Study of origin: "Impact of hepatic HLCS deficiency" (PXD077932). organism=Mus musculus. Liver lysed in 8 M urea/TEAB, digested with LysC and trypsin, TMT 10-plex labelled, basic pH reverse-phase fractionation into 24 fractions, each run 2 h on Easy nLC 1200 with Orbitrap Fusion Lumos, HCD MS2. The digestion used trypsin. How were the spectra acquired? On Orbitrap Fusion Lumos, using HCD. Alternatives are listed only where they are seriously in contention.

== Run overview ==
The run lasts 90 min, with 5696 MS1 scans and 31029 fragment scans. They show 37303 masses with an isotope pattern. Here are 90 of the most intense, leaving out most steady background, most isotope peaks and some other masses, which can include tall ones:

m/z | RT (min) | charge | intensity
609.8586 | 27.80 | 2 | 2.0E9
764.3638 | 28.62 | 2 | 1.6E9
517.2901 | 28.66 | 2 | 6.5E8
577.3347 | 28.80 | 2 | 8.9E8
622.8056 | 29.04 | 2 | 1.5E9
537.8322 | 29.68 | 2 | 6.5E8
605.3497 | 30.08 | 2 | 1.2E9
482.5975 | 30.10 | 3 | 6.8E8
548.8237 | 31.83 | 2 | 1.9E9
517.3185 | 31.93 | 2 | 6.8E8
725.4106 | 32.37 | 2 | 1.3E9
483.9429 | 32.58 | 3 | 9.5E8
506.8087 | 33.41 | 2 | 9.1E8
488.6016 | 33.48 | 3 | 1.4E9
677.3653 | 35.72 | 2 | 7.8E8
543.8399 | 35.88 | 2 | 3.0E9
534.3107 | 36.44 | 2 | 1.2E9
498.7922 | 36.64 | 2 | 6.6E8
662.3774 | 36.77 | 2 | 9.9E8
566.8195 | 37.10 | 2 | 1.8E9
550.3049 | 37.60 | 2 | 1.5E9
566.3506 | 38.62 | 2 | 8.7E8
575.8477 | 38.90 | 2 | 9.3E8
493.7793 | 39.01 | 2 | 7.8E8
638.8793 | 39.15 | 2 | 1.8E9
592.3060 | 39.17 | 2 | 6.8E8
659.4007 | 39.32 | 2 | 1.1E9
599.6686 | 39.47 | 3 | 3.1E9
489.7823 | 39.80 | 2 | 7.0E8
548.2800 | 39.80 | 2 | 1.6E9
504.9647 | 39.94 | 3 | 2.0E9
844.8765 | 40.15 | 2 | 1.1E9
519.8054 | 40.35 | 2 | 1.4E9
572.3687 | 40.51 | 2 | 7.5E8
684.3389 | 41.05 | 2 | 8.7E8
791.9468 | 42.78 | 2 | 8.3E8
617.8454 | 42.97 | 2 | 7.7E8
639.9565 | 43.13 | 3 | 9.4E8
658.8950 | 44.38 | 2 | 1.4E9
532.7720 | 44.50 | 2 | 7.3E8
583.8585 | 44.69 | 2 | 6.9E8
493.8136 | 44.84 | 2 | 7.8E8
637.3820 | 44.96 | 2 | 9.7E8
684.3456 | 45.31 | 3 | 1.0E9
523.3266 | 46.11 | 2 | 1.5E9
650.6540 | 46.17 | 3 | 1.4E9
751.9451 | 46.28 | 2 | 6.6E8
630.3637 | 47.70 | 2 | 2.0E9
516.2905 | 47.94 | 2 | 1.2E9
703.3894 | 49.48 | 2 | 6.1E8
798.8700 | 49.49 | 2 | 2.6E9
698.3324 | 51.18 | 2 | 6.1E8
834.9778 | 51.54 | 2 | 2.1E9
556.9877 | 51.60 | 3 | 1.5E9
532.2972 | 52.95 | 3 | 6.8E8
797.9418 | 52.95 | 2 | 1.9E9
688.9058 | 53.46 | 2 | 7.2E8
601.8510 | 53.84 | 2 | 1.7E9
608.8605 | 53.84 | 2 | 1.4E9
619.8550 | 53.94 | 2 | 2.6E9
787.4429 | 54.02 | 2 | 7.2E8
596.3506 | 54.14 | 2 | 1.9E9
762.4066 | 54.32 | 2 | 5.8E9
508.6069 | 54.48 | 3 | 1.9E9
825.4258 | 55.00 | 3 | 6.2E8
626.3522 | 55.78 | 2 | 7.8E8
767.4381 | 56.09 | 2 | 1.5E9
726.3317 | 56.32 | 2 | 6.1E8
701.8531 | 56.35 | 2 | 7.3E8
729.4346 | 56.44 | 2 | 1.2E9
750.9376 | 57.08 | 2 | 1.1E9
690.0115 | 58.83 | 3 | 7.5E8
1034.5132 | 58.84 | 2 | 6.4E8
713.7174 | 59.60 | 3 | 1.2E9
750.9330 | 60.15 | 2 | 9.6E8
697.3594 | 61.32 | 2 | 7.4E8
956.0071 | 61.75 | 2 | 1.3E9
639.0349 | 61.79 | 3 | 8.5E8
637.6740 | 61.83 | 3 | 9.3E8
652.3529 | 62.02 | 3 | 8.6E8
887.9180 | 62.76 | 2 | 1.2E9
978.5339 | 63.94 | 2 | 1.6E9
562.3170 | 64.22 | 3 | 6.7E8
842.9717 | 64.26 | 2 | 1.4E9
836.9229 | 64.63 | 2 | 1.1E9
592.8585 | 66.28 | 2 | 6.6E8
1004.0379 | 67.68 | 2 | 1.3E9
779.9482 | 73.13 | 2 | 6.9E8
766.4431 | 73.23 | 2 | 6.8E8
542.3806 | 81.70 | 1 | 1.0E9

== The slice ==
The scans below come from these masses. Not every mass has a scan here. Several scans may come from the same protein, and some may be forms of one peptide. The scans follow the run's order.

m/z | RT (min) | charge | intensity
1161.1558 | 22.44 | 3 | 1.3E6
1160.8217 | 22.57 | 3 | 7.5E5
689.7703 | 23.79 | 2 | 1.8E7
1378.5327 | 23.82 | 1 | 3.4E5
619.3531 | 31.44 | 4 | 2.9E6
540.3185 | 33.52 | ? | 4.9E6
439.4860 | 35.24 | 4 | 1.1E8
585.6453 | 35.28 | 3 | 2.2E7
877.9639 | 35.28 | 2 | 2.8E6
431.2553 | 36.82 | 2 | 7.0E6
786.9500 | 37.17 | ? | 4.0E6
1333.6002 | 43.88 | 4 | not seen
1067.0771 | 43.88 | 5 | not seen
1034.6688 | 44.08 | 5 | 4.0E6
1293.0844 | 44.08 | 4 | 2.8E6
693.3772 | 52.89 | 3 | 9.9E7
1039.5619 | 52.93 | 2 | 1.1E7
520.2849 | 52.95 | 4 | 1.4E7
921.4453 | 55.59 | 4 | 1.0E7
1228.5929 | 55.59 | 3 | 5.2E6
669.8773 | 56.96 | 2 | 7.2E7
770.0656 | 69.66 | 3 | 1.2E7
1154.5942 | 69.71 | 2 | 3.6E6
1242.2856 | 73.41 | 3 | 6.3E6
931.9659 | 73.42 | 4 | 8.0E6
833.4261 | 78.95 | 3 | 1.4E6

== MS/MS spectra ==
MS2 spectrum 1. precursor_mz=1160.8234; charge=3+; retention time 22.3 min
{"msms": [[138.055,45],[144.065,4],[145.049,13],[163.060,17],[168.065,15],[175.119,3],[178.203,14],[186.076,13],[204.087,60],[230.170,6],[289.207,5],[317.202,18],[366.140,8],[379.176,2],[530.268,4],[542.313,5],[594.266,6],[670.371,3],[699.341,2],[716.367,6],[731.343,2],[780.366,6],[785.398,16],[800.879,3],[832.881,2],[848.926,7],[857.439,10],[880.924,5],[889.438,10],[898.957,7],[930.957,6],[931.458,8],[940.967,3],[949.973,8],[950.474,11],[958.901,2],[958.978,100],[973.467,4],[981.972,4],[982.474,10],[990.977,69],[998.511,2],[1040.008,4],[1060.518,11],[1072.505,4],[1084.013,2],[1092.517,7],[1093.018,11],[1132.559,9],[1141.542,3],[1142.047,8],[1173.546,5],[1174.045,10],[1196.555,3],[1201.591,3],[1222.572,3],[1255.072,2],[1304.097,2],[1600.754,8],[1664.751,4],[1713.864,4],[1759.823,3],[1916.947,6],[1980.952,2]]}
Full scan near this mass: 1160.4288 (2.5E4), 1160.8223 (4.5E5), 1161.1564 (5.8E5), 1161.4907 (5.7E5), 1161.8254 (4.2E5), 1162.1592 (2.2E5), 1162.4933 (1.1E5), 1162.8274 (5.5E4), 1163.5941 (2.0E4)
Annotation:
175.119  y1 +R
379.176  y3 +GM(ox)
594.266  y5 +SQ
780.366  y7 +SV
731.343  y14++
317.202  b1 +(tmt)-S
542.313  b4 +PGA
670.371  b5 +Q
785.398  b6 +D
998.511  b8 +NV
530.268  y5-CH4SO
716.367  y7-CH4SO
699.341  y14-CH4SO++
289.207  a1
138.055  HexNAc fragment
144.065  HexNAc fragment
168.065  HexNAc-2H2O
186.076  HexNAc-H2O
204.087  HexNAc
366.140  HexHexNAc
889.438  Y0++
990.977  Y1++
1092.517  Y2++
1173.546  Y3++
1980.952  Y1
230.170  intact tag
1093.018  Y2++ iso1
1174.045  Y3++ iso1
Assignment: (tmt)-SPGAQDN(HexNAc2Hex8)VSVSQGM(ox)R (probable, 90%)
Protein: Alkylglycerol monooxygenase (Agmo, Q8BS35)

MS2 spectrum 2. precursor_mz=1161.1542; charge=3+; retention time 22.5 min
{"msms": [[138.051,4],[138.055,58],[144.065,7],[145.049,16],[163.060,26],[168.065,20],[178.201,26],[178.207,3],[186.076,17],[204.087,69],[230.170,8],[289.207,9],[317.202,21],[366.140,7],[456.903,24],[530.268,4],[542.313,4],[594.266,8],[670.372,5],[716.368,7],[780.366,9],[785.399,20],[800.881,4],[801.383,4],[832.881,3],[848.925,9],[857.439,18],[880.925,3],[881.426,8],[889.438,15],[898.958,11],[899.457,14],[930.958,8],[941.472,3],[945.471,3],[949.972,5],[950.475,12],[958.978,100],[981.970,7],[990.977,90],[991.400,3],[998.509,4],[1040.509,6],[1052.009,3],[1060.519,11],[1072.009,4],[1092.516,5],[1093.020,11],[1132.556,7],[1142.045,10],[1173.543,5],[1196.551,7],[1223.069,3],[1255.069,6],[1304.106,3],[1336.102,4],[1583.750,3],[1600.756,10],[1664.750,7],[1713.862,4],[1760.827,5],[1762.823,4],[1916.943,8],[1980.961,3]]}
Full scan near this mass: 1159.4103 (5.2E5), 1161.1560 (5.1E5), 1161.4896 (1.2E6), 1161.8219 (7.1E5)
Annotation:
594.266  y5
780.366  y7 +SV
317.202  b1 +(tmt)-S
542.313  b4 +PGA
670.372  b5 +Q
785.399  b6 +D
998.509  b8 +NV
530.268  y5-CH4SO
716.368  y7-CH4SO
881.426  b7-H2O
289.207  a1
138.055  HexNAc fragment
144.065  HexNAc fragment
168.065  HexNAc-2H2O
186.076  HexNAc-H2O
204.087  HexNAc
366.140  HexHexNAc
889.438  Y0++
990.977  Y1++
1092.516  Y2++
1173.543  Y3++
1980.961  Y1
230.170  intact tag
1093.020  Y2++ iso1
Assignment: (tmt)-SPGAQDN(HexNAc2Hex8)VSVSQGM(ox)R as its M+1 isotope (probable, 90%)
Protein: Alkylglycerol monooxygenase (Agmo, Q8BS35)

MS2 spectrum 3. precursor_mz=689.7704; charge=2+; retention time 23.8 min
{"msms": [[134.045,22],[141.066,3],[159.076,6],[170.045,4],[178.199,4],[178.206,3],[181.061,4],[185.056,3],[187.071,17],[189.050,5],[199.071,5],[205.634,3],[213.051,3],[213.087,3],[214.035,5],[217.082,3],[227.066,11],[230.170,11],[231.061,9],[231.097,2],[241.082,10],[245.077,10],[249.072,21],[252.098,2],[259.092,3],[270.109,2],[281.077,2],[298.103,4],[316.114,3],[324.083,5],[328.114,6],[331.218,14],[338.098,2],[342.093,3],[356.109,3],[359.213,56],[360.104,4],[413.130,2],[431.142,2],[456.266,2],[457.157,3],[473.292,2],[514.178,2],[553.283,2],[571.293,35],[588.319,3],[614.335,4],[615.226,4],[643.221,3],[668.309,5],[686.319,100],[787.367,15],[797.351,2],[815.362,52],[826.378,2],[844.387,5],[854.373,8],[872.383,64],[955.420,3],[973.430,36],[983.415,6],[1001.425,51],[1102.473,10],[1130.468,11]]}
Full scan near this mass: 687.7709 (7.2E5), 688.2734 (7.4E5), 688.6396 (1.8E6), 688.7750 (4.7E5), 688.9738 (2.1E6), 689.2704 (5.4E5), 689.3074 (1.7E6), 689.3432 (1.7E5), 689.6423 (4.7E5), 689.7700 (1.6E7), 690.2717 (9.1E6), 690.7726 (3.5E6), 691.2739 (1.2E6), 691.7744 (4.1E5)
Annotation:
134.045  y1 +D
249.072  y2 +D
359.213  b1 +(tmt)-E
456.266  b2 +P
571.293  b3 +D
686.319  b4 +D
815.362  b5 +E
872.383  b6 +G
1001.425  b7 +E
1130.468  b8 +E
231.061  y2-H2O
360.104  y3-H2O
553.283  b3-H2O
668.309  b4-H2O
797.351  b5-H2O
854.373  b6-H2O
983.415  b7-H2O
331.218  a1
787.367  a5
844.387  a6
973.430  a7
1102.473  a8
159.076  int. EG-CO
187.071  int. EG
213.087  int. PD
217.082  int. DE-CO
227.066  int. DE-H2O
231.097  int. EE-CO
241.082  int. EE-H2O
245.077  int. DE
259.092  int. EE
298.103  int. EGE-H2O
316.114  int. EGE
328.114  int. PDD
431.142  int. DEGE
457.157  int. PDDE
514.178  int. PDDEG
643.221  int. PDDEGE
230.170  intact tag
Assignment: (tmt)-EPDDEGEEDD (secure, 99%)
Protein: Acidic leucine-rich nuclear phosphoprotein 32 family member A (Anp32a, O35381)

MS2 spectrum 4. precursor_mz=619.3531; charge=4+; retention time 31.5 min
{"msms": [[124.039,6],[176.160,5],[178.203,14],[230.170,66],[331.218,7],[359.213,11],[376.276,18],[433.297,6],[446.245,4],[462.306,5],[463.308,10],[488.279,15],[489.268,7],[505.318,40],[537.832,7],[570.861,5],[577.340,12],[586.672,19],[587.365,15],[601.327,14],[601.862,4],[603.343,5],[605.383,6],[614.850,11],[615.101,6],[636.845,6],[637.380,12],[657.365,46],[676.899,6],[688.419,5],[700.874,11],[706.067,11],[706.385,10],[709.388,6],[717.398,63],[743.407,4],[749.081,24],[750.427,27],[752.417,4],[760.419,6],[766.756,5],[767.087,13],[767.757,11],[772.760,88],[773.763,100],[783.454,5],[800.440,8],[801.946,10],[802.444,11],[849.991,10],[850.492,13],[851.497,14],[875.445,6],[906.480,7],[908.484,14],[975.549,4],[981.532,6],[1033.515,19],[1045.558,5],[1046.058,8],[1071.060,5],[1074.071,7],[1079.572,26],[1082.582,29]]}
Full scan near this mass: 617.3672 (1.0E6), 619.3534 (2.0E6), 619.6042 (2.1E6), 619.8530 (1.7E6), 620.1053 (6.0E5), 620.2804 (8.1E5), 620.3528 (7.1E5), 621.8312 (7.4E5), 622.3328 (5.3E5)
Annotation:
376.276  y1 +K(tmt)
505.318  y2 +E
717.398  y4 +PN(deam)
537.832  y5++ +K(tmt)
601.862  y6++ +Q
637.380  y7++ +A
750.427  y9++ +PE
706.067  y13+++
359.213  b1 +(tmt)-E
446.245  b2 +S
975.549  b5 +GDK(tmt)
488.279  b5++
601.327  b7++ +PE
636.845  b8++ +A
700.874  b9++ +Q
586.672  b10+++ +K(tmt)
657.365  b12+++ +PN(deam)
331.218  a1
614.850  precursor-H2O++++
615.101  precursor-NH3++++
783.454  int. PEAQK(tmt)
230.170  intact tag
Assignment: (tmt)-ESGDK(tmt)PEAQK(tmt)PN(deam)EK(tmt) (secure, 98%)
Protein: Hypoxia up-regulated protein 1 (Hyou1, Q9JKR6)

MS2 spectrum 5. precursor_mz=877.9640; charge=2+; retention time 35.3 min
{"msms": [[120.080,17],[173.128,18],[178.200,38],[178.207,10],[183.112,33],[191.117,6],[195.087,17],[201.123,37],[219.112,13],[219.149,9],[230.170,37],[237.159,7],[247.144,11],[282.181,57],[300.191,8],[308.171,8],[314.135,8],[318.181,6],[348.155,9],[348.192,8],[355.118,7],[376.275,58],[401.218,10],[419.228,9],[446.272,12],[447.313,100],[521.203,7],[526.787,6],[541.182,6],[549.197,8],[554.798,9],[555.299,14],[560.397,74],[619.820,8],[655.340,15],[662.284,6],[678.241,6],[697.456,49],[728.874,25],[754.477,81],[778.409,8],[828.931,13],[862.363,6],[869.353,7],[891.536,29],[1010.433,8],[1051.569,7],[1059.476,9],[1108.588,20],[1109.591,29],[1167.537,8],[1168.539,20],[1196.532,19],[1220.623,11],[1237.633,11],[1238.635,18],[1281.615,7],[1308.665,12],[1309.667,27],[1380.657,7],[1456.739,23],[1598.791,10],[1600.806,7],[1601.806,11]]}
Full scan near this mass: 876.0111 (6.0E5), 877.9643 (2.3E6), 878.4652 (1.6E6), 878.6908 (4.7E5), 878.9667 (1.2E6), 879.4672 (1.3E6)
Annotation:
376.275  y1 +K(tmt)
447.313  y2 +A
560.397  y3 +L
697.456  y4 +H
754.477  y5 +G
891.536  y6 +H
1051.569  y7 +C(cam)
1108.588  y8 +G
554.798  y8++
1237.633  y9 +E
1308.665  y10 +A
201.123  b2 +VT
300.191  b3 +V
183.112  b2-H2O
282.181  b3-H2O
173.128  a2
191.117  int. FA-CO
195.087  int. HG
219.112  int. FA
219.149  int. VF-CO
247.144  int. VF
308.171  int. GHL
318.181  int. VFA
348.155  int. FAE
348.192  int. TVF
355.118  int. GC(cam)H
419.228  int. TVFA
120.080  Imm-F
230.170  intact tag
Assignment: VTVFAEGC(cam)HGHLAK(tmt) (secure, 99%)
Protein: Electron transfer flavoprotein-ubiquinone oxidoreductase, mitochondrial (Etfdh, Q921G7)

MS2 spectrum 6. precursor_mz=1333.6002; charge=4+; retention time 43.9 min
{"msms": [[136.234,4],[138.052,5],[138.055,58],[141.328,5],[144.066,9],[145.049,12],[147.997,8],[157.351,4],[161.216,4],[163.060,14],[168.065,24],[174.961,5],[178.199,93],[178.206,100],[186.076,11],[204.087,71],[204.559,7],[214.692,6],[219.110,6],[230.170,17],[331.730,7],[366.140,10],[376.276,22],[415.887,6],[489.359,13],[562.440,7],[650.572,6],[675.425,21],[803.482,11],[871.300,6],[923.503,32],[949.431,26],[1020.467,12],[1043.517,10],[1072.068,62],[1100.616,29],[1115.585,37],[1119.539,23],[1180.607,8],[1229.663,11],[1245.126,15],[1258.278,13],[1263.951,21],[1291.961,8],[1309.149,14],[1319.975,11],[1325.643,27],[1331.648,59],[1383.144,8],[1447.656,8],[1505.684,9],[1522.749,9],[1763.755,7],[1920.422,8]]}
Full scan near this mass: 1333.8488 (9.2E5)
Annotation:
376.276  y1 +K(tmt)
489.359  y2 +L
675.425  y4 +GE
803.482  y5 +Q
1100.616  y8 +PAE
1229.663  y9 +E
923.503  y13++
1072.068  y16++ +PAE
1115.585  y17++ +S
1309.149  y20++ +EEE
1522.749  y24++
138.055  HexNAc fragment
144.066  HexNAc fragment
168.065  HexNAc-2H2O
186.076  HexNAc-H2O
204.087  HexNAc
366.140  HexHexNAc
1263.951  Y0+++
1331.648  Y1+++
230.170  intact tag
Assignment: (tmt)-EN(HexNAc2Hex7)GTDAVQEEEESPAEGSK(tmt)DEPAEQGELK(tmt) as its M+1 isotope (probable, 90%)
Protein: Hypoxia up-regulated protein 1 (Hyou1, Q9JKR6)

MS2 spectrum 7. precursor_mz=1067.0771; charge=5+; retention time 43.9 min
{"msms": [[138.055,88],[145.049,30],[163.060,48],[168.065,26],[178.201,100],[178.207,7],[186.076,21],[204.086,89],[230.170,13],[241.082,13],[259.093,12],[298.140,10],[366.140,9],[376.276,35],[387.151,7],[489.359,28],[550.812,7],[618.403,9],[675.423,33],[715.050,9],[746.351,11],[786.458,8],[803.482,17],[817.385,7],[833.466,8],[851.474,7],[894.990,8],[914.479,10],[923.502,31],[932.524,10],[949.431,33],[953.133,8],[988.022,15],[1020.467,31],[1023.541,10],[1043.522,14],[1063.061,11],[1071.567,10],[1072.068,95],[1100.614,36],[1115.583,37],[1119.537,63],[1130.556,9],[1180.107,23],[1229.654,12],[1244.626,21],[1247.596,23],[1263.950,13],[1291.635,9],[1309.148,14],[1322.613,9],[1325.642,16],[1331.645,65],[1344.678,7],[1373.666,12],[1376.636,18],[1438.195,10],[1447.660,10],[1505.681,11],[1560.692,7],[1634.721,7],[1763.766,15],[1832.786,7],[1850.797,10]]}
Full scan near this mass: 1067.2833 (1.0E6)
Annotation:
376.276  y1 +K(tmt)
489.359  y2 +L
618.403  y3 +E
675.423  y4 +G
803.482  y5 +Q
932.524  y6 +E
1100.614  y8 +PA
550.812  y8++
1229.654  y9 +E
1344.678  y10 +D
851.474  y11++ +K(tmt)
894.990  y12++ +S
923.502  y13++ +G
988.022  y14++ +E
1023.541  y15++ +A
1072.068  y16++ +P
715.050  y16+++
1115.583  y17++ +S
1180.107  y18++ +E
1244.626  y19++ +E
1309.148  y20++ +E
1373.666  y21++ +E
746.351  b5
817.385  b6 +A
1560.692  b12
786.458  y5-NH3
1063.061  y16-H2O++
138.055  HexNAc fragment
168.065  HexNAc-2H2O
186.076  HexNAc-H2O
204.086  HexNAc
366.140  HexHexNAc
1263.950  Y0+++
1331.645  Y1+++
241.082  int. EE-H2O
259.093  int. EE
298.140  int. PAE
387.151  int. QEE
230.170  intact tag
Assignment: (tmt)-EN(HexNAc2Hex7)GTDAVQEEEESPAEGSK(tmt)DEPAEQGELK(tmt) as its M+1 isotope (probable, 90%)
Protein: Hypoxia up-regulated protein 1 (Hyou1, Q9JKR6)

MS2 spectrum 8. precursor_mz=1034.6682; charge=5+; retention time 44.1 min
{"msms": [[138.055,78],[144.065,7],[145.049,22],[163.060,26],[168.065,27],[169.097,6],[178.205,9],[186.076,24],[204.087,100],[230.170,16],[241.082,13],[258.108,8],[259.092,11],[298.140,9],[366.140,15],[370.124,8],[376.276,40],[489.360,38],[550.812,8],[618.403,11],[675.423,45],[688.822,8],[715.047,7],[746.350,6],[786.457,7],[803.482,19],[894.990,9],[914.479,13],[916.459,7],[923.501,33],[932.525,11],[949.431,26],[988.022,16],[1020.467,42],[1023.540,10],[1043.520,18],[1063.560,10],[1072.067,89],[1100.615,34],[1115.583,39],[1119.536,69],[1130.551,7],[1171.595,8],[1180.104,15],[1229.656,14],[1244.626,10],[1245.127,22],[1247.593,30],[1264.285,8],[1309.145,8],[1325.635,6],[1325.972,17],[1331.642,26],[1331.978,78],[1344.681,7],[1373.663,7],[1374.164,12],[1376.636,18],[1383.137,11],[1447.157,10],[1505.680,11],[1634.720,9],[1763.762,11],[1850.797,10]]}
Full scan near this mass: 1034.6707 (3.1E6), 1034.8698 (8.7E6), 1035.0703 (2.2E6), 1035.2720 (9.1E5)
Annotation: -
Assignment: no peptide assigned

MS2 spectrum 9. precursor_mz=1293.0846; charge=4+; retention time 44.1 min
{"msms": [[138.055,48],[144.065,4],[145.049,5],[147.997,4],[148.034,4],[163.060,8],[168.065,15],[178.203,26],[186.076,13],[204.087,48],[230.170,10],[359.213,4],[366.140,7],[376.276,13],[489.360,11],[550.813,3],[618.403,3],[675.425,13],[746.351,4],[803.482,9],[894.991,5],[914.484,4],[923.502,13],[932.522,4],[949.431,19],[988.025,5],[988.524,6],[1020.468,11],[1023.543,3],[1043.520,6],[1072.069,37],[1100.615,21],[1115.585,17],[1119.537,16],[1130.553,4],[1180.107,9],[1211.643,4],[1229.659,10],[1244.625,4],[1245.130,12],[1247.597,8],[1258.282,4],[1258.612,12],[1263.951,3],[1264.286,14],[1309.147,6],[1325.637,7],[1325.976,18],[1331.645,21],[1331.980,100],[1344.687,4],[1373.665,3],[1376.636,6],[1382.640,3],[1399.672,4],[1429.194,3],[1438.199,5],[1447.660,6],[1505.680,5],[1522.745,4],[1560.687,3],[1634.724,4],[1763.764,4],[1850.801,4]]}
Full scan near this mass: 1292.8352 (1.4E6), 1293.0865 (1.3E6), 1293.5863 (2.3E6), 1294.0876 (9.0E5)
Annotation:
376.276  y1 +K(tmt)
489.360  y2 +L
618.403  y3 +E
675.425  y4 +G
803.482  y5 +Q
932.522  y6 +E
1100.615  y8 +PA
550.813  y8++
1229.659  y9 +E
1344.687  y10 +D
894.991  y12++ +SK(tmt)
923.502  y13++ +G
988.025  y14++ +E
1023.543  y15++ +A
1072.069  y16++ +P
1115.585  y17++ +S
1180.107  y18++ +E
1244.625  y19++ +E
1309.147  y20++ +E
1373.665  y21++ +E
1522.745  y24++ +AVQ
359.213  b1 +(tmt)-E
746.351  b5
1560.687  b12
1211.643  y9-H2O
1429.194  y22-NH3++
138.055  HexNAc fragment
144.065  HexNAc fragment
168.065  HexNAc-2H2O
186.076  HexNAc-H2O
204.087  HexNAc
366.140  HexHexNAc
1263.951  Y0+++
1331.645  Y1+++
230.170  intact tag
988.524  y14++ iso1
1245.130  y19++ iso1
1264.286  Y0+++ iso1
1331.980  Y1+++ iso1
Assignment: (tmt)-EN(HexNAc2Hex6)GTDAVQEEEESPAEGSK(tmt)DEPAEQGELK(tmt) as its M+1 isotope (probable, 90%)
Protein: Hypoxia up-regulated protein 1 (Hyou1, Q9JKR6)

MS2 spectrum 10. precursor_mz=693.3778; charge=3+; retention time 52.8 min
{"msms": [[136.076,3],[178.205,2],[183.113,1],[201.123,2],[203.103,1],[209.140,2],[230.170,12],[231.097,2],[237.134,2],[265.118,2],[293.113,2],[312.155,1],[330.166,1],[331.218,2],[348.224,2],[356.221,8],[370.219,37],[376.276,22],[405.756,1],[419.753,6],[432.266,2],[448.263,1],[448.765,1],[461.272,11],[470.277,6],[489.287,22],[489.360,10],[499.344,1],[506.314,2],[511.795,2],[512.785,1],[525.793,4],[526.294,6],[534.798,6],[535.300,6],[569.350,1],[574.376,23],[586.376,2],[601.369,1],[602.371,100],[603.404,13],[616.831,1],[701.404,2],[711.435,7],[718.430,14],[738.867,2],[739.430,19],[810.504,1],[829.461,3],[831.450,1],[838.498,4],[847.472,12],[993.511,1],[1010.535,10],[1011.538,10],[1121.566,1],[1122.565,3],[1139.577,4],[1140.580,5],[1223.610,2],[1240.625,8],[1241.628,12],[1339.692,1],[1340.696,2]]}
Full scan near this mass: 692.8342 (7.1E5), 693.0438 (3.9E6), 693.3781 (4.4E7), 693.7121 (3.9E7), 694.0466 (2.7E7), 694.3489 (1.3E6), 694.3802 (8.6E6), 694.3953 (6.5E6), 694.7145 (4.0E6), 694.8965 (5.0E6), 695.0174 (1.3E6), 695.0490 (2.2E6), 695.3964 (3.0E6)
Annotation:
376.276  y1 +K(tmt)
489.360  y2 +L
603.404  y3 +N
718.430  y4 +D
847.472  y5 +E
1010.535  y6 +Y
1139.577  y7 +E
1240.625  y8 +T
1339.692  y9 +V
331.218  b1 +(tmt)-T
432.266  b2 +T
489.287  b3 +G
602.371  b4 +L
739.430  b5 +H
370.219  b5++
838.498  b6 +V
419.753  b6++
470.277  b7++ +T
534.798  b8++ +E
586.376  y3-NH3
701.404  y4-NH3
829.461  y5-H2O
993.511  y6-NH3
1121.566  y7-H2O
1223.610  y8-NH3
461.272  b7-H2O++
525.793  b8-H2O++
574.376  a4
711.435  a5
810.504  a6
183.113  int. VT-H2O
201.123  int. VT
203.103  int. TE-CO
209.140  int. HV-CO
231.097  int. TE
237.134  int. HV
265.118  int. EY-CO
293.113  int. EY
312.155  int. VTE-H2O
330.166  int. VTE
136.076  Imm-Y
230.170  intact tag
526.294  b8-H2O++ iso1
535.300  b8++ iso1
1011.538  y6 iso1
1140.580  y7 iso1
1241.628  y8 iso1
Assignment: (tmt)-TTGLHVTEYEDNLK(tmt) (secure, 99%)
Protein: Electron transfer flavoprotein-ubiquinone oxidoreductase, mitochondrial (Etfdh, Q921G7)

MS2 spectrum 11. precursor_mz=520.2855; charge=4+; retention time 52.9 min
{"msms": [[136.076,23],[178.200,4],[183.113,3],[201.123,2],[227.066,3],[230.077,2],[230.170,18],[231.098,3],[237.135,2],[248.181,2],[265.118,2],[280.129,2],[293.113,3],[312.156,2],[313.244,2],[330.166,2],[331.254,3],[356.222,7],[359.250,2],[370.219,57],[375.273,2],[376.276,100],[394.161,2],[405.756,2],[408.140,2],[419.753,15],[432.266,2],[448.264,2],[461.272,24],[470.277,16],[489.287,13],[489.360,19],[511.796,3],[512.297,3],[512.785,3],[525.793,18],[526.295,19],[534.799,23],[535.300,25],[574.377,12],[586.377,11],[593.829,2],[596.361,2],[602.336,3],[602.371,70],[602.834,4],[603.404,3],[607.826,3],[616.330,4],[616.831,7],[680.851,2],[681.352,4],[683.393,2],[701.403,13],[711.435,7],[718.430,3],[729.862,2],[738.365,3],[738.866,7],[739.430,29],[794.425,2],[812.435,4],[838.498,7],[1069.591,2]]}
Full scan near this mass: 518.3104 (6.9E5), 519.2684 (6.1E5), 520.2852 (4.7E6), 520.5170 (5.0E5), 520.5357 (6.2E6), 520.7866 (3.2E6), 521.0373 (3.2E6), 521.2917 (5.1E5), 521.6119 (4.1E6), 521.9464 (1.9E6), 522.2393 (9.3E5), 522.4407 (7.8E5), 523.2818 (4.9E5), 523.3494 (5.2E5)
Same neutral mass as scan 10, at another charge and at about the same time. The peaks in common include that scan's b6, b6++, b7++, b8++, y1, y2, y3 and y4.
Annotation:
376.276  y1 +K(tmt)
489.360  y2 +L
603.404  y3 +N
718.430  y4 +D
432.266  b2 +(tmt)-TT
489.287  b3 +G
602.371  b4 +L
739.430  b5 +H
370.219  b5++
838.498  b6 +V
419.753  b6++
470.277  b7++ +T
534.799  b8++ +E
616.330  b9++ +Y
680.851  b10++ +E
738.365  b11++ +D
359.250  y1-NH3
586.377  y3-NH3
701.403  y4-NH3
461.272  b7-H2O++
525.793  b8-H2O++
574.377  a4
711.435  a5
183.113  int. VT-H2O
201.123  int. VT
230.077  int. DN
231.098  int. TE
237.135  int. HV
265.118  int. EY-CO
293.113  int. EY
312.156  int. VTE-H2O
330.166  int. VTE
394.161  int. TEY
408.140  int. YED
136.076  Imm-Y
230.170  intact tag
526.295  b8-H2O++ iso1
535.300  b8++ iso1
616.831  b9++ iso1
Assignment: (tmt)-TTGLHVTEYEDNLK(tmt) (secure, 99%)
Protein: Electron transfer flavoprotein-ubiquinone oxidoreductase, mitochondrial (Etfdh, Q921G7)

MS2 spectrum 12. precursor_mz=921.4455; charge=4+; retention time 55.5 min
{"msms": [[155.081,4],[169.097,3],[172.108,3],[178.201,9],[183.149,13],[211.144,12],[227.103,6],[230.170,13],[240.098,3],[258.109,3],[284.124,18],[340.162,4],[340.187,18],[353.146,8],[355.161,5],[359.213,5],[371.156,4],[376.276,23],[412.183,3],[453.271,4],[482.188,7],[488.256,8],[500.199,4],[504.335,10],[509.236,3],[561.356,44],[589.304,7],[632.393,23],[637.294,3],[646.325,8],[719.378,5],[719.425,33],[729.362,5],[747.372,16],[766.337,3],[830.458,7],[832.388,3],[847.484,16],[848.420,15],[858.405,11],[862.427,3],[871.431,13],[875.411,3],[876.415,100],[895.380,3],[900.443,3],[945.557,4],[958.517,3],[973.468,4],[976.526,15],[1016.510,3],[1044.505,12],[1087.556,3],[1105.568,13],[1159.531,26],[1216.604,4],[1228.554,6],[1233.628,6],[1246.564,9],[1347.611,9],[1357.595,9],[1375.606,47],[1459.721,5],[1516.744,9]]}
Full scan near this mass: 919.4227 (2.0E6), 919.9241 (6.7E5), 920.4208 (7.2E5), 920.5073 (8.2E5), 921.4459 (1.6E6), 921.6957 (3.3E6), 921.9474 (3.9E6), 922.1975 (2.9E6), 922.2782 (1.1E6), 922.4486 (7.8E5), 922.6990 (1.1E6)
Annotation:
376.276  y1 +K(tmt)
504.335  y2 +Q
561.356  y3 +G
632.393  y4 +A
719.425  y5 +S
847.484  y6 +Q
976.526  y7 +E
1105.568  y8 +E
1233.628  y9 +Q
1459.721  y11 +PE
1516.744  y12 +G
871.431  y15++ +PGA
359.213  b1 +(tmt)-E
488.256  b2 +E
589.304  b3 +T
646.325  b4 +G
747.372  b5 +T
876.415  b6 +E
973.468  b7 +P
1044.505  b8 +A
1159.531  b9 +D
1246.564  b10 +S
1375.606  b11 +E
830.458  y6-NH3
958.517  y7-H2O
1087.556  y8-H2O
1216.604  y9-NH3
862.427  y15-H2O++
729.362  b5-H2O
858.405  b6-H2O
1228.554  b10-H2O
1357.595  b11-H2O
719.378  a5
848.420  a6
1016.510  a8
1347.611  a11
155.081  int. GP
169.097  int. PA
183.149  int. PL-CO
211.144  int. PL
227.103  int. EP
240.098  int. EQ-H2O
258.109  int. EQ
284.124  int. PAD
340.187  int. EPL
355.161  int. PEQ
371.156  int. PADS
412.183  int. GPEQ
453.271  int. PLEL
500.199  int. PADSE
509.236  int. PGAGPE
230.170  intact tag
Assignment: (tmt)-EETGTEPADSEPLELGGPGAGPEQEEQSAGQK(tmt) (secure, 99%)
Protein: Hypoxia up-regulated protein 1 (Hyou1, Q9JKR6)

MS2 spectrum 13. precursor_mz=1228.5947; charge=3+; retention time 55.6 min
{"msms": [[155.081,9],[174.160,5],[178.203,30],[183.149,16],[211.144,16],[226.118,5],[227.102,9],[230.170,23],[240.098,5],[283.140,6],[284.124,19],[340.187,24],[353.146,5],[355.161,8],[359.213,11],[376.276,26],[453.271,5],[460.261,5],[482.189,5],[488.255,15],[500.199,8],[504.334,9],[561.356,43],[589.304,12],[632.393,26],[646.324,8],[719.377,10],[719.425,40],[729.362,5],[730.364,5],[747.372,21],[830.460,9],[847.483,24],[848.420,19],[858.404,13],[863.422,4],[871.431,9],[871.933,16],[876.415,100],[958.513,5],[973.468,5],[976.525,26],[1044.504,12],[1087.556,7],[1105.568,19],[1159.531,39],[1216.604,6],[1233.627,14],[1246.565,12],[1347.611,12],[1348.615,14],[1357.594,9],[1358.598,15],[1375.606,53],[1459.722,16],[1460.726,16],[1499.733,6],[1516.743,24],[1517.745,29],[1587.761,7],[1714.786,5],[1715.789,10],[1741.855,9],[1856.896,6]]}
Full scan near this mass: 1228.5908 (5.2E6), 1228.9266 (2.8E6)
Annotation:
376.276  y1 +K(tmt)
504.334  y2 +Q
561.356  y3 +G
632.393  y4 +A
719.425  y5 +S
847.483  y6 +Q
976.525  y7 +E
1105.568  y8 +E
1233.627  y9 +Q
1459.722  y11 +PE
730.364  y11++
1516.743  y12 +G
1741.855  y15 +PGA
871.431  y15++
359.213  b1 +(tmt)-E
488.255  b2 +E
589.304  b3 +T
646.324  b4 +G
747.372  b5 +T
876.415  b6 +E
973.468  b7 +P
1044.504  b8 +A
1159.531  b9 +D
1246.565  b10 +S
1375.606  b11 +E
1714.786  b14 +PLE
830.460  y6-NH3
958.513  y7-H2O
1087.556  y8-H2O
1216.604  y9-NH3
729.362  b5-H2O
858.404  b6-H2O
1357.594  b11-H2O
460.261  a2
719.377  a5
848.420  a6
1347.611  a11
155.081  int. GP
183.149  int. PL-CO
211.144  int. PL
226.118  int. PGA
227.102  int. EP
283.140  int. GPGA
284.124  int. PAD
340.187  int. EPL
355.161  int. PEQ
453.271  int. PLEL
500.199  int. PADSE
230.170  intact tag
871.933  y15++ iso1
1348.615  a11 iso1
1358.598  b11-H2O iso1
1460.726  y11 iso1
1517.745  y12 iso1
1715.789  b14 iso1
Assignment: (tmt)-EETGTEPADSEPLELGGPGAGPEQEEQSAGQK(tmt) as its M+1 isotope (secure, 99%)
Protein: Hypoxia up-regulated protein 1 (Hyou1, Q9JKR6)

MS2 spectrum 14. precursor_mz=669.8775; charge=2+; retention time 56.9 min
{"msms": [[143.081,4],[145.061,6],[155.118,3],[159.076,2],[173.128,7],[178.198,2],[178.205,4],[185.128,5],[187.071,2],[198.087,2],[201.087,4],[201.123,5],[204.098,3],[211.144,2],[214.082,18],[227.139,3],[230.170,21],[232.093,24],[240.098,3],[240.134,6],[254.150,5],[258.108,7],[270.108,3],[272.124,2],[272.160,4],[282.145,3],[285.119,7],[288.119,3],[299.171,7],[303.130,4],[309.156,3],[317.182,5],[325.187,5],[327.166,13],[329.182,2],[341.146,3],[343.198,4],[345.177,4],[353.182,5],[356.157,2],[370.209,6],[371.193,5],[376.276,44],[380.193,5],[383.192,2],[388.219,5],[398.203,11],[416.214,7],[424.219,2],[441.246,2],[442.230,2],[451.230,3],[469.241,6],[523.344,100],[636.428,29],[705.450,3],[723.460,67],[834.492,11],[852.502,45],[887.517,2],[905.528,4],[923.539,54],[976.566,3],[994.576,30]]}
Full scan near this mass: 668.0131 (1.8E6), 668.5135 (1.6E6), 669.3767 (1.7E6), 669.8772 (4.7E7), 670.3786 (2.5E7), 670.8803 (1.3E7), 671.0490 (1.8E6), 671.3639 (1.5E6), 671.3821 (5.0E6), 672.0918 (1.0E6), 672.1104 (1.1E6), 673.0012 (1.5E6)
Annotation:
376.276  y1 +K(tmt)
523.344  y2 +F
636.428  y3 +I
723.460  y4 +S
852.502  y5 +E
923.539  y6 +A
994.576  y7 +A
145.061  b2 +SG
232.093  b3 +S
345.177  b4 +L
416.214  b5 +A
705.450  y4-H2O
834.492  y5-H2O
905.528  y6-H2O
976.566  y7-H2O
214.082  b3-H2O
327.166  b4-H2O
398.203  b5-H2O
469.241  b6-H2O
204.098  a3
317.182  a4
388.219  a5
143.081  int. AA
173.128  int. SL-CO
185.128  int. LA
201.087  int. AE
201.123  int. SL
254.150  int. SLA-H2O
270.108  int. AES-H2O
272.124  int. AAE
272.160  int. SLA
288.119  int. AES
329.182  int. GSLA
343.198  int. SLAA
230.170  intact tag
Assignment: SGSLAAESIFK(tmt) (secure, 99%)
Protein: Electron transfer flavoprotein-ubiquinone oxidoreductase, mitochondrial (Etfdh, Q921G7)

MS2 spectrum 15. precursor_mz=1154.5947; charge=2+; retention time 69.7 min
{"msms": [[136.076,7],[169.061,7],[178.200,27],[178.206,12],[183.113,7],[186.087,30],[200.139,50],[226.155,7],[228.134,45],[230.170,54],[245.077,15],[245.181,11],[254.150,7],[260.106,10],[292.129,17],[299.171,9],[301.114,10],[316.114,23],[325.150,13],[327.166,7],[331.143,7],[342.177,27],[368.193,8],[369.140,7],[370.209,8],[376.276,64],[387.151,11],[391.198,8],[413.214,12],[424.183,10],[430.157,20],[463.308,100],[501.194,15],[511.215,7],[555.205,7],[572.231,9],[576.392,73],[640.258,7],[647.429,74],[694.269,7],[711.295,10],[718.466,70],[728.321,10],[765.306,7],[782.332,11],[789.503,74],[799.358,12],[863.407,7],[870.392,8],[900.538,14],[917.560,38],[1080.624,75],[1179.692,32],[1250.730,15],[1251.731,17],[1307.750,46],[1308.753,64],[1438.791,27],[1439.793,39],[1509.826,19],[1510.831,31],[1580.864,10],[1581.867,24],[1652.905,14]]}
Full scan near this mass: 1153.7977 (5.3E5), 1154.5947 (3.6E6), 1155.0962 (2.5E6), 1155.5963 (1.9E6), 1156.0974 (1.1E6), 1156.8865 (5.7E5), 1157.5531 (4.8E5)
Annotation:
376.276  y1 +K(tmt)
463.308  y2 +S
576.392  y3 +L
647.429  y4 +A
718.466  y5 +A
789.503  y6 +A
917.560  y7 +Q
1080.624  y8 +Y
1179.692  y9 +V
1250.730  y10 +A
1307.750  y11 +G
1438.791  y12 +M
1509.826  y13 +A
1580.864  y14 +A
228.134  b2 +NI
342.177  b3 +N
413.214  b4 +A
728.321  b7 +DEA
799.358  b8 +A
870.392  b9 +A
900.538  y7-NH3
325.150  b3-NH3
511.215  b5-NH3
640.258  b6-NH3
711.295  b7-NH3
782.332  b8-NH3
200.139  a2
186.087  int. NA
245.077  int. DE
260.106  int. AMG
292.129  int. YQ
299.171  int. INA
301.114  int. NAD
316.114  int. ADE
331.143  int. AAMG
387.151  int. ADEA
391.198  int. VYQ
430.157  int. NADE
136.076  Imm-Y
230.170  intact tag
1251.731  y10 iso1
1308.753  y11 iso1
1439.793  y12 iso1
1510.831  y13 iso1
Assignment: NINADEAAAMGAVYQAAALSK(tmt) (secure, 99%)
Protein: Hypoxia up-regulated protein 1 (Hyou1, Q9JKR6)

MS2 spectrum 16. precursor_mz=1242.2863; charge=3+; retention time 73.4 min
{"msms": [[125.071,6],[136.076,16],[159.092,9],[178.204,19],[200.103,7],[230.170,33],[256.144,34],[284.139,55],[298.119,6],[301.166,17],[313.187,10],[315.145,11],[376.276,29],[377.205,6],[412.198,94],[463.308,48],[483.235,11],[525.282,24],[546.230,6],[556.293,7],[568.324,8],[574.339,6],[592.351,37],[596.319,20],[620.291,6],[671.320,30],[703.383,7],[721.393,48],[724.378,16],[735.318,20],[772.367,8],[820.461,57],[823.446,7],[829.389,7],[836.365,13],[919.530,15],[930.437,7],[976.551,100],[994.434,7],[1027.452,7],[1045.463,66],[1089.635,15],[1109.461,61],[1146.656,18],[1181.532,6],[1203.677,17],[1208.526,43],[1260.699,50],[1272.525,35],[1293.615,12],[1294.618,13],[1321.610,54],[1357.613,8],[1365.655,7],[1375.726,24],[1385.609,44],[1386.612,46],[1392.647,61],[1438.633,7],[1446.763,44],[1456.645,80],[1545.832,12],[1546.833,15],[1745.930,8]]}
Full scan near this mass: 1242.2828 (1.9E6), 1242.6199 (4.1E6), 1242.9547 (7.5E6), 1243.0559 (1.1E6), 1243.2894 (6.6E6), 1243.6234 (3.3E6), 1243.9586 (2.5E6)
Annotation:
376.276  y1 +K(tmt)
463.308  y2 +S
592.351  y3 +E
721.393  y4 +E
820.461  y5 +V
919.530  y6 +V
976.551  y7 +G
1089.635  y8 +I
1146.656  y9 +G
1203.677  y10 +G
1260.699  y11 +G
1375.726  y12 +D
1446.763  y13 +A
1545.832  y14 +V
377.205  b1 +(tmt)-M(ox)
620.291  b3 +NE
735.318  b4 +D
836.365  b5 +T
994.434  b7 +GT
1109.461  b8 +D
1272.525  b9 +Y
1385.609  b10 +L
1456.645  b11 +A
574.339  y3-H2O
703.383  y4-H2O
556.293  b3-CH4SO
671.320  b4-CH4SO
772.367  b5-CH4SO
829.389  b6-CH4SO
930.437  b7-CH4SO
1045.463  b8-CH4SO
1208.526  b9-CH4SO
1321.610  b10-CH4SO
1392.647  b11-CH4SO
1438.633  b11-H2O
1357.613  a10
200.103  int. AQ
256.144  int. PW-CO
284.139  int. PW
313.187  int. QLA
315.145  int. WQ
412.198  int. PWQ
483.235  int. APWQ
525.282  int. PWQL
596.319  int. PWQLA
724.378  int. PWQLAQ
136.076  Imm-Y
159.092  Imm-W
230.170  intact tag
1386.612  b10 iso1
1546.833  y14 iso1
Assignment: (tmt)-M(ox)NEDTGTDYLAPWQLAQVADGGGIGVVEESK(tmt) (secure, 99%)
Protein: Prostaglandin reductase 2 (Ptgr2, Q8VDQ1)

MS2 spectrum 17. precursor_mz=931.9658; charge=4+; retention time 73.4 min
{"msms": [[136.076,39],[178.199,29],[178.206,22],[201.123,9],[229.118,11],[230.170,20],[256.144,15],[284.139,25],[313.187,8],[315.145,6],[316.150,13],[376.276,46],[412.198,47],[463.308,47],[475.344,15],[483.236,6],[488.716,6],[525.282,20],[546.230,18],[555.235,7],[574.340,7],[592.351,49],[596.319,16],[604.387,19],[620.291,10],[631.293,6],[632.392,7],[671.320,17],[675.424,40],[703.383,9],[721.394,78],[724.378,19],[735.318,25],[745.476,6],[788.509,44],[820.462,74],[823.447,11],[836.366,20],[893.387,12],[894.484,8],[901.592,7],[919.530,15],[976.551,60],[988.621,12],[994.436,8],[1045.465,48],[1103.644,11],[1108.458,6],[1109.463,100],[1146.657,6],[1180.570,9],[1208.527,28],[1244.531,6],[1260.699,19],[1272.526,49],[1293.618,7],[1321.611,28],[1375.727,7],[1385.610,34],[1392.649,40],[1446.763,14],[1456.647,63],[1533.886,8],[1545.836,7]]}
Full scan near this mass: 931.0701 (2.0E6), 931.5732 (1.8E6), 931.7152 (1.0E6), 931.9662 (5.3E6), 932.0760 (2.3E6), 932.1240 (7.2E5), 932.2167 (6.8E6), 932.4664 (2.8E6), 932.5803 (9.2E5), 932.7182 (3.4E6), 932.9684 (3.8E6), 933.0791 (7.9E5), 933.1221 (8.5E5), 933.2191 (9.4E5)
Same neutral mass as scan 16, at another charge and at about the same time. Recurring here: scan 16's y5, y6, y7, y9, y11, y12, y13 and y14.
Annotation:
376.276  y1 +K(tmt)
463.308  y2 +S
592.351  y3 +E
721.394  y4 +E
820.462  y5 +V
919.530  y6 +V
976.551  y7 +G
1146.657  y9 +GI
1260.699  y11 +GG
1375.727  y12 +D
1446.763  y13 +A
1545.836  y14 +V
620.291  b3 +(tmt)-M(ox)NE
735.318  b4 +D
836.366  b5 +T
893.387  b6 +G
994.436  b7 +T
1109.463  b8 +D
1272.526  b9 +Y
1385.610  b10 +L
1456.647  b11 +A
574.340  y3-H2O
703.383  y4-H2O
671.320  b4-CH4SO
1045.465  b8-CH4SO
1208.527  b9-CH4SO
1321.611  b10-CH4SO
1392.649  b11-CH4SO
1244.531  a9
201.123  int. VE-CO
229.118  int. VE
256.144  int. PW-CO
284.139  int. PW
313.187  int. QLA
315.145  int. WQ
412.198  int. PWQ
483.236  int. APWQ
525.282  int. PWQL
596.319  int. PWQLA
724.378  int. PWQLAQ
136.076  Imm-Y
230.170  intact tag
Assignment: (tmt)-M(ox)NEDTGTDYLAPWQLAQVADGGGIGVVEESK(tmt) (secure, 99%)
Protein: Prostaglandin reductase 2 (Ptgr2, Q8VDQ1)

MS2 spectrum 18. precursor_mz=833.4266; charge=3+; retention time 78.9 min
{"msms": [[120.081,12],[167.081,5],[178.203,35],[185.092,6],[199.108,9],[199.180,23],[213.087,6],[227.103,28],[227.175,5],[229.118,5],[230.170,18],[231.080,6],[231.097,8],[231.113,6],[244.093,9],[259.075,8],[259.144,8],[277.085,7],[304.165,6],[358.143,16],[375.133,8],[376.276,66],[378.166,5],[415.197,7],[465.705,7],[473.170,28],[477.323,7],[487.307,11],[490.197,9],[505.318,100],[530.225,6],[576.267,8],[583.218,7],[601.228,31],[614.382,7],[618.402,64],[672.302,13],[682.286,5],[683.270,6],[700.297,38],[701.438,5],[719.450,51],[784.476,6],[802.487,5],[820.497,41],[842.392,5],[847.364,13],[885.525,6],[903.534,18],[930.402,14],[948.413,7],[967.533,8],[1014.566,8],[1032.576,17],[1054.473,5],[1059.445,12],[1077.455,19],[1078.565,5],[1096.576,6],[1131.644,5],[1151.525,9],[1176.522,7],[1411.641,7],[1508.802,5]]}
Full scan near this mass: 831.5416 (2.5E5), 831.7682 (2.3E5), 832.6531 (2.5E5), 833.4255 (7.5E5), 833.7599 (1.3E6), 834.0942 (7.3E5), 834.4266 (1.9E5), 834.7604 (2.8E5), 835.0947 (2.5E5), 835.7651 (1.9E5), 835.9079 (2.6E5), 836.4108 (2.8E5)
Annotation:
376.276  y1 +K(tmt)
505.318  y2 +E
618.402  y3 +L
719.450  y4 +T
820.497  y5 +T
967.533  y6 +M(ox)
1096.576  y7 +E
227.175  b2 +LI
487.307  y2-H2O
701.438  y4-H2O
802.487  y5-H2O
903.534  y6-CH4SO
1032.576  y7-CH4SO
1078.565  y7-H2O
1131.644  y8-CH4SO
1508.802  y11-CH4SO
199.180  a2
199.108  int. PE-CO
213.087  int. TE-H2O
227.103  int. PE
229.118  int. EV
231.097  int. TE
244.093  int. DQ
259.075  int. EM(ox)-H2O
277.085  int. EM(ox)
358.143  int. PEM
375.133  int. MDQ
378.166  int. FTE
473.170  int. PEMD
601.228  int. PEMDQ
700.297  int. PEMDQV
120.081  Imm-F
230.170  intact tag
Assignment: LIPEMDQVFTEVEM(ox)TTLEK(tmt) (probable, 90%)
Protein: Hypoxia up-regulated protein 1 (Hyou1, Q9JKR6)

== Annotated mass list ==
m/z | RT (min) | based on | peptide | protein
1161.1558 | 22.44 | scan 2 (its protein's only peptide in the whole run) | (tmt)-SPGAQDN(HexNAc2Hex8)VSVSQGM(ox)R as its M+1 isotope | Agmo (rests on one peptide)
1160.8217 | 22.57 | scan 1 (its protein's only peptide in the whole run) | (tmt)-SPGAQDN(HexNAc2Hex8)VSVSQGM(ox)R | Agmo (rests on one peptide)
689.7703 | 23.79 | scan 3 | (tmt)-EPDDEGEEDD | Anp32a
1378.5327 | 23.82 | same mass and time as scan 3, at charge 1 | (tmt)-EPDDEGEEDD | Anp32a
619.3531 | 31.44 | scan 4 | (tmt)-ESGDK(tmt)PEAQK(tmt)PN(deam)EK(tmt) | Hyou1
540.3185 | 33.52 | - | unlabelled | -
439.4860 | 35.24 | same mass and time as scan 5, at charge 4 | VTVFAEGC(cam)HGHLAK(tmt) | Etfdh
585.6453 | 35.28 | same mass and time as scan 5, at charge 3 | VTVFAEGC(cam)HGHLAK(tmt) | Etfdh
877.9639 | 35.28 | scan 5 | VTVFAEGC(cam)HGHLAK(tmt) | Etfdh
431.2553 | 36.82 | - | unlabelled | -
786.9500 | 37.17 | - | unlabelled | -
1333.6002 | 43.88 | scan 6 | (tmt)-EN(HexNAc2Hex7)GTDAVQEEEESPAEGSK(tmt)DEPAEQGELK(tmt) as its M+1 isotope | Hyou1
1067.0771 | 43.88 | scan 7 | (tmt)-EN(HexNAc2Hex7)GTDAVQEEEESPAEGSK(tmt)DEPAEQGELK(tmt) as its M+1 isotope | Hyou1
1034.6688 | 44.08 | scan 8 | unlabelled | -
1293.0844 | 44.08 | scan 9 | (tmt)-EN(HexNAc2Hex6)GTDAVQEEEESPAEGSK(tmt)DEPAEQGELK(tmt) as its M+1 isotope | Hyou1
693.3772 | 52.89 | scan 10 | (tmt)-TTGLHVTEYEDNLK(tmt) | Etfdh
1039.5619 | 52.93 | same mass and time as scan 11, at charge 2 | (tmt)-TTGLHVTEYEDNLK(tmt) | Etfdh
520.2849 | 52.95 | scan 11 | (tmt)-TTGLHVTEYEDNLK(tmt) | Etfdh
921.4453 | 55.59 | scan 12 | (tmt)-EETGTEPADSEPLELGGPGAGPEQEEQSAGQK(tmt) | Hyou1
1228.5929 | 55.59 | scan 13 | (tmt)-EETGTEPADSEPLELGGPGAGPEQEEQSAGQK(tmt) as its M+1 isotope | Hyou1
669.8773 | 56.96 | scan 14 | SGSLAAESIFK(tmt) | Etfdh
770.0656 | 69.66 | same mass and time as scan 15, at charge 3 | NINADEAAAMGAVYQAAALSK(tmt) | Hyou1
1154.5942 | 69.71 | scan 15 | NINADEAAAMGAVYQAAALSK(tmt) | Hyou1
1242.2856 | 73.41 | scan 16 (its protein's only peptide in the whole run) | (tmt)-M(ox)NEDTGTDYLAPWQLAQVADGGGIGVVEESK(tmt) | Ptgr2 (rests on one peptide)
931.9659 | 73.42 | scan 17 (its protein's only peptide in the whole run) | (tmt)-M(ox)NEDTGTDYLAPWQLAQVADGGGIGVVEESK(tmt) | Ptgr2 (rests on one peptide)
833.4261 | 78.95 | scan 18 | LIPEMDQVFTEVEM(ox)TTLEK(tmt) | Hyou1

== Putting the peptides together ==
- Scans 4, 6, 7, 9, 12, 13, 15 and 18: 5 peptides of Hypoxia up-regulated protein 1 (Hyou1, Q9JKR6). These scans cover residues 408-428, 595-623, 656-669, 841-859 and 960-991 of its 999 residues.
- Scans 5, 10, 11 and 14: 3 peptides of Electron transfer flavoprotein-ubiquinone oxidoreductase, mitochondrial (Etfdh, Q921G7). These scans cover residues 240-253, 405-415 and 426-439 of its 616 residues.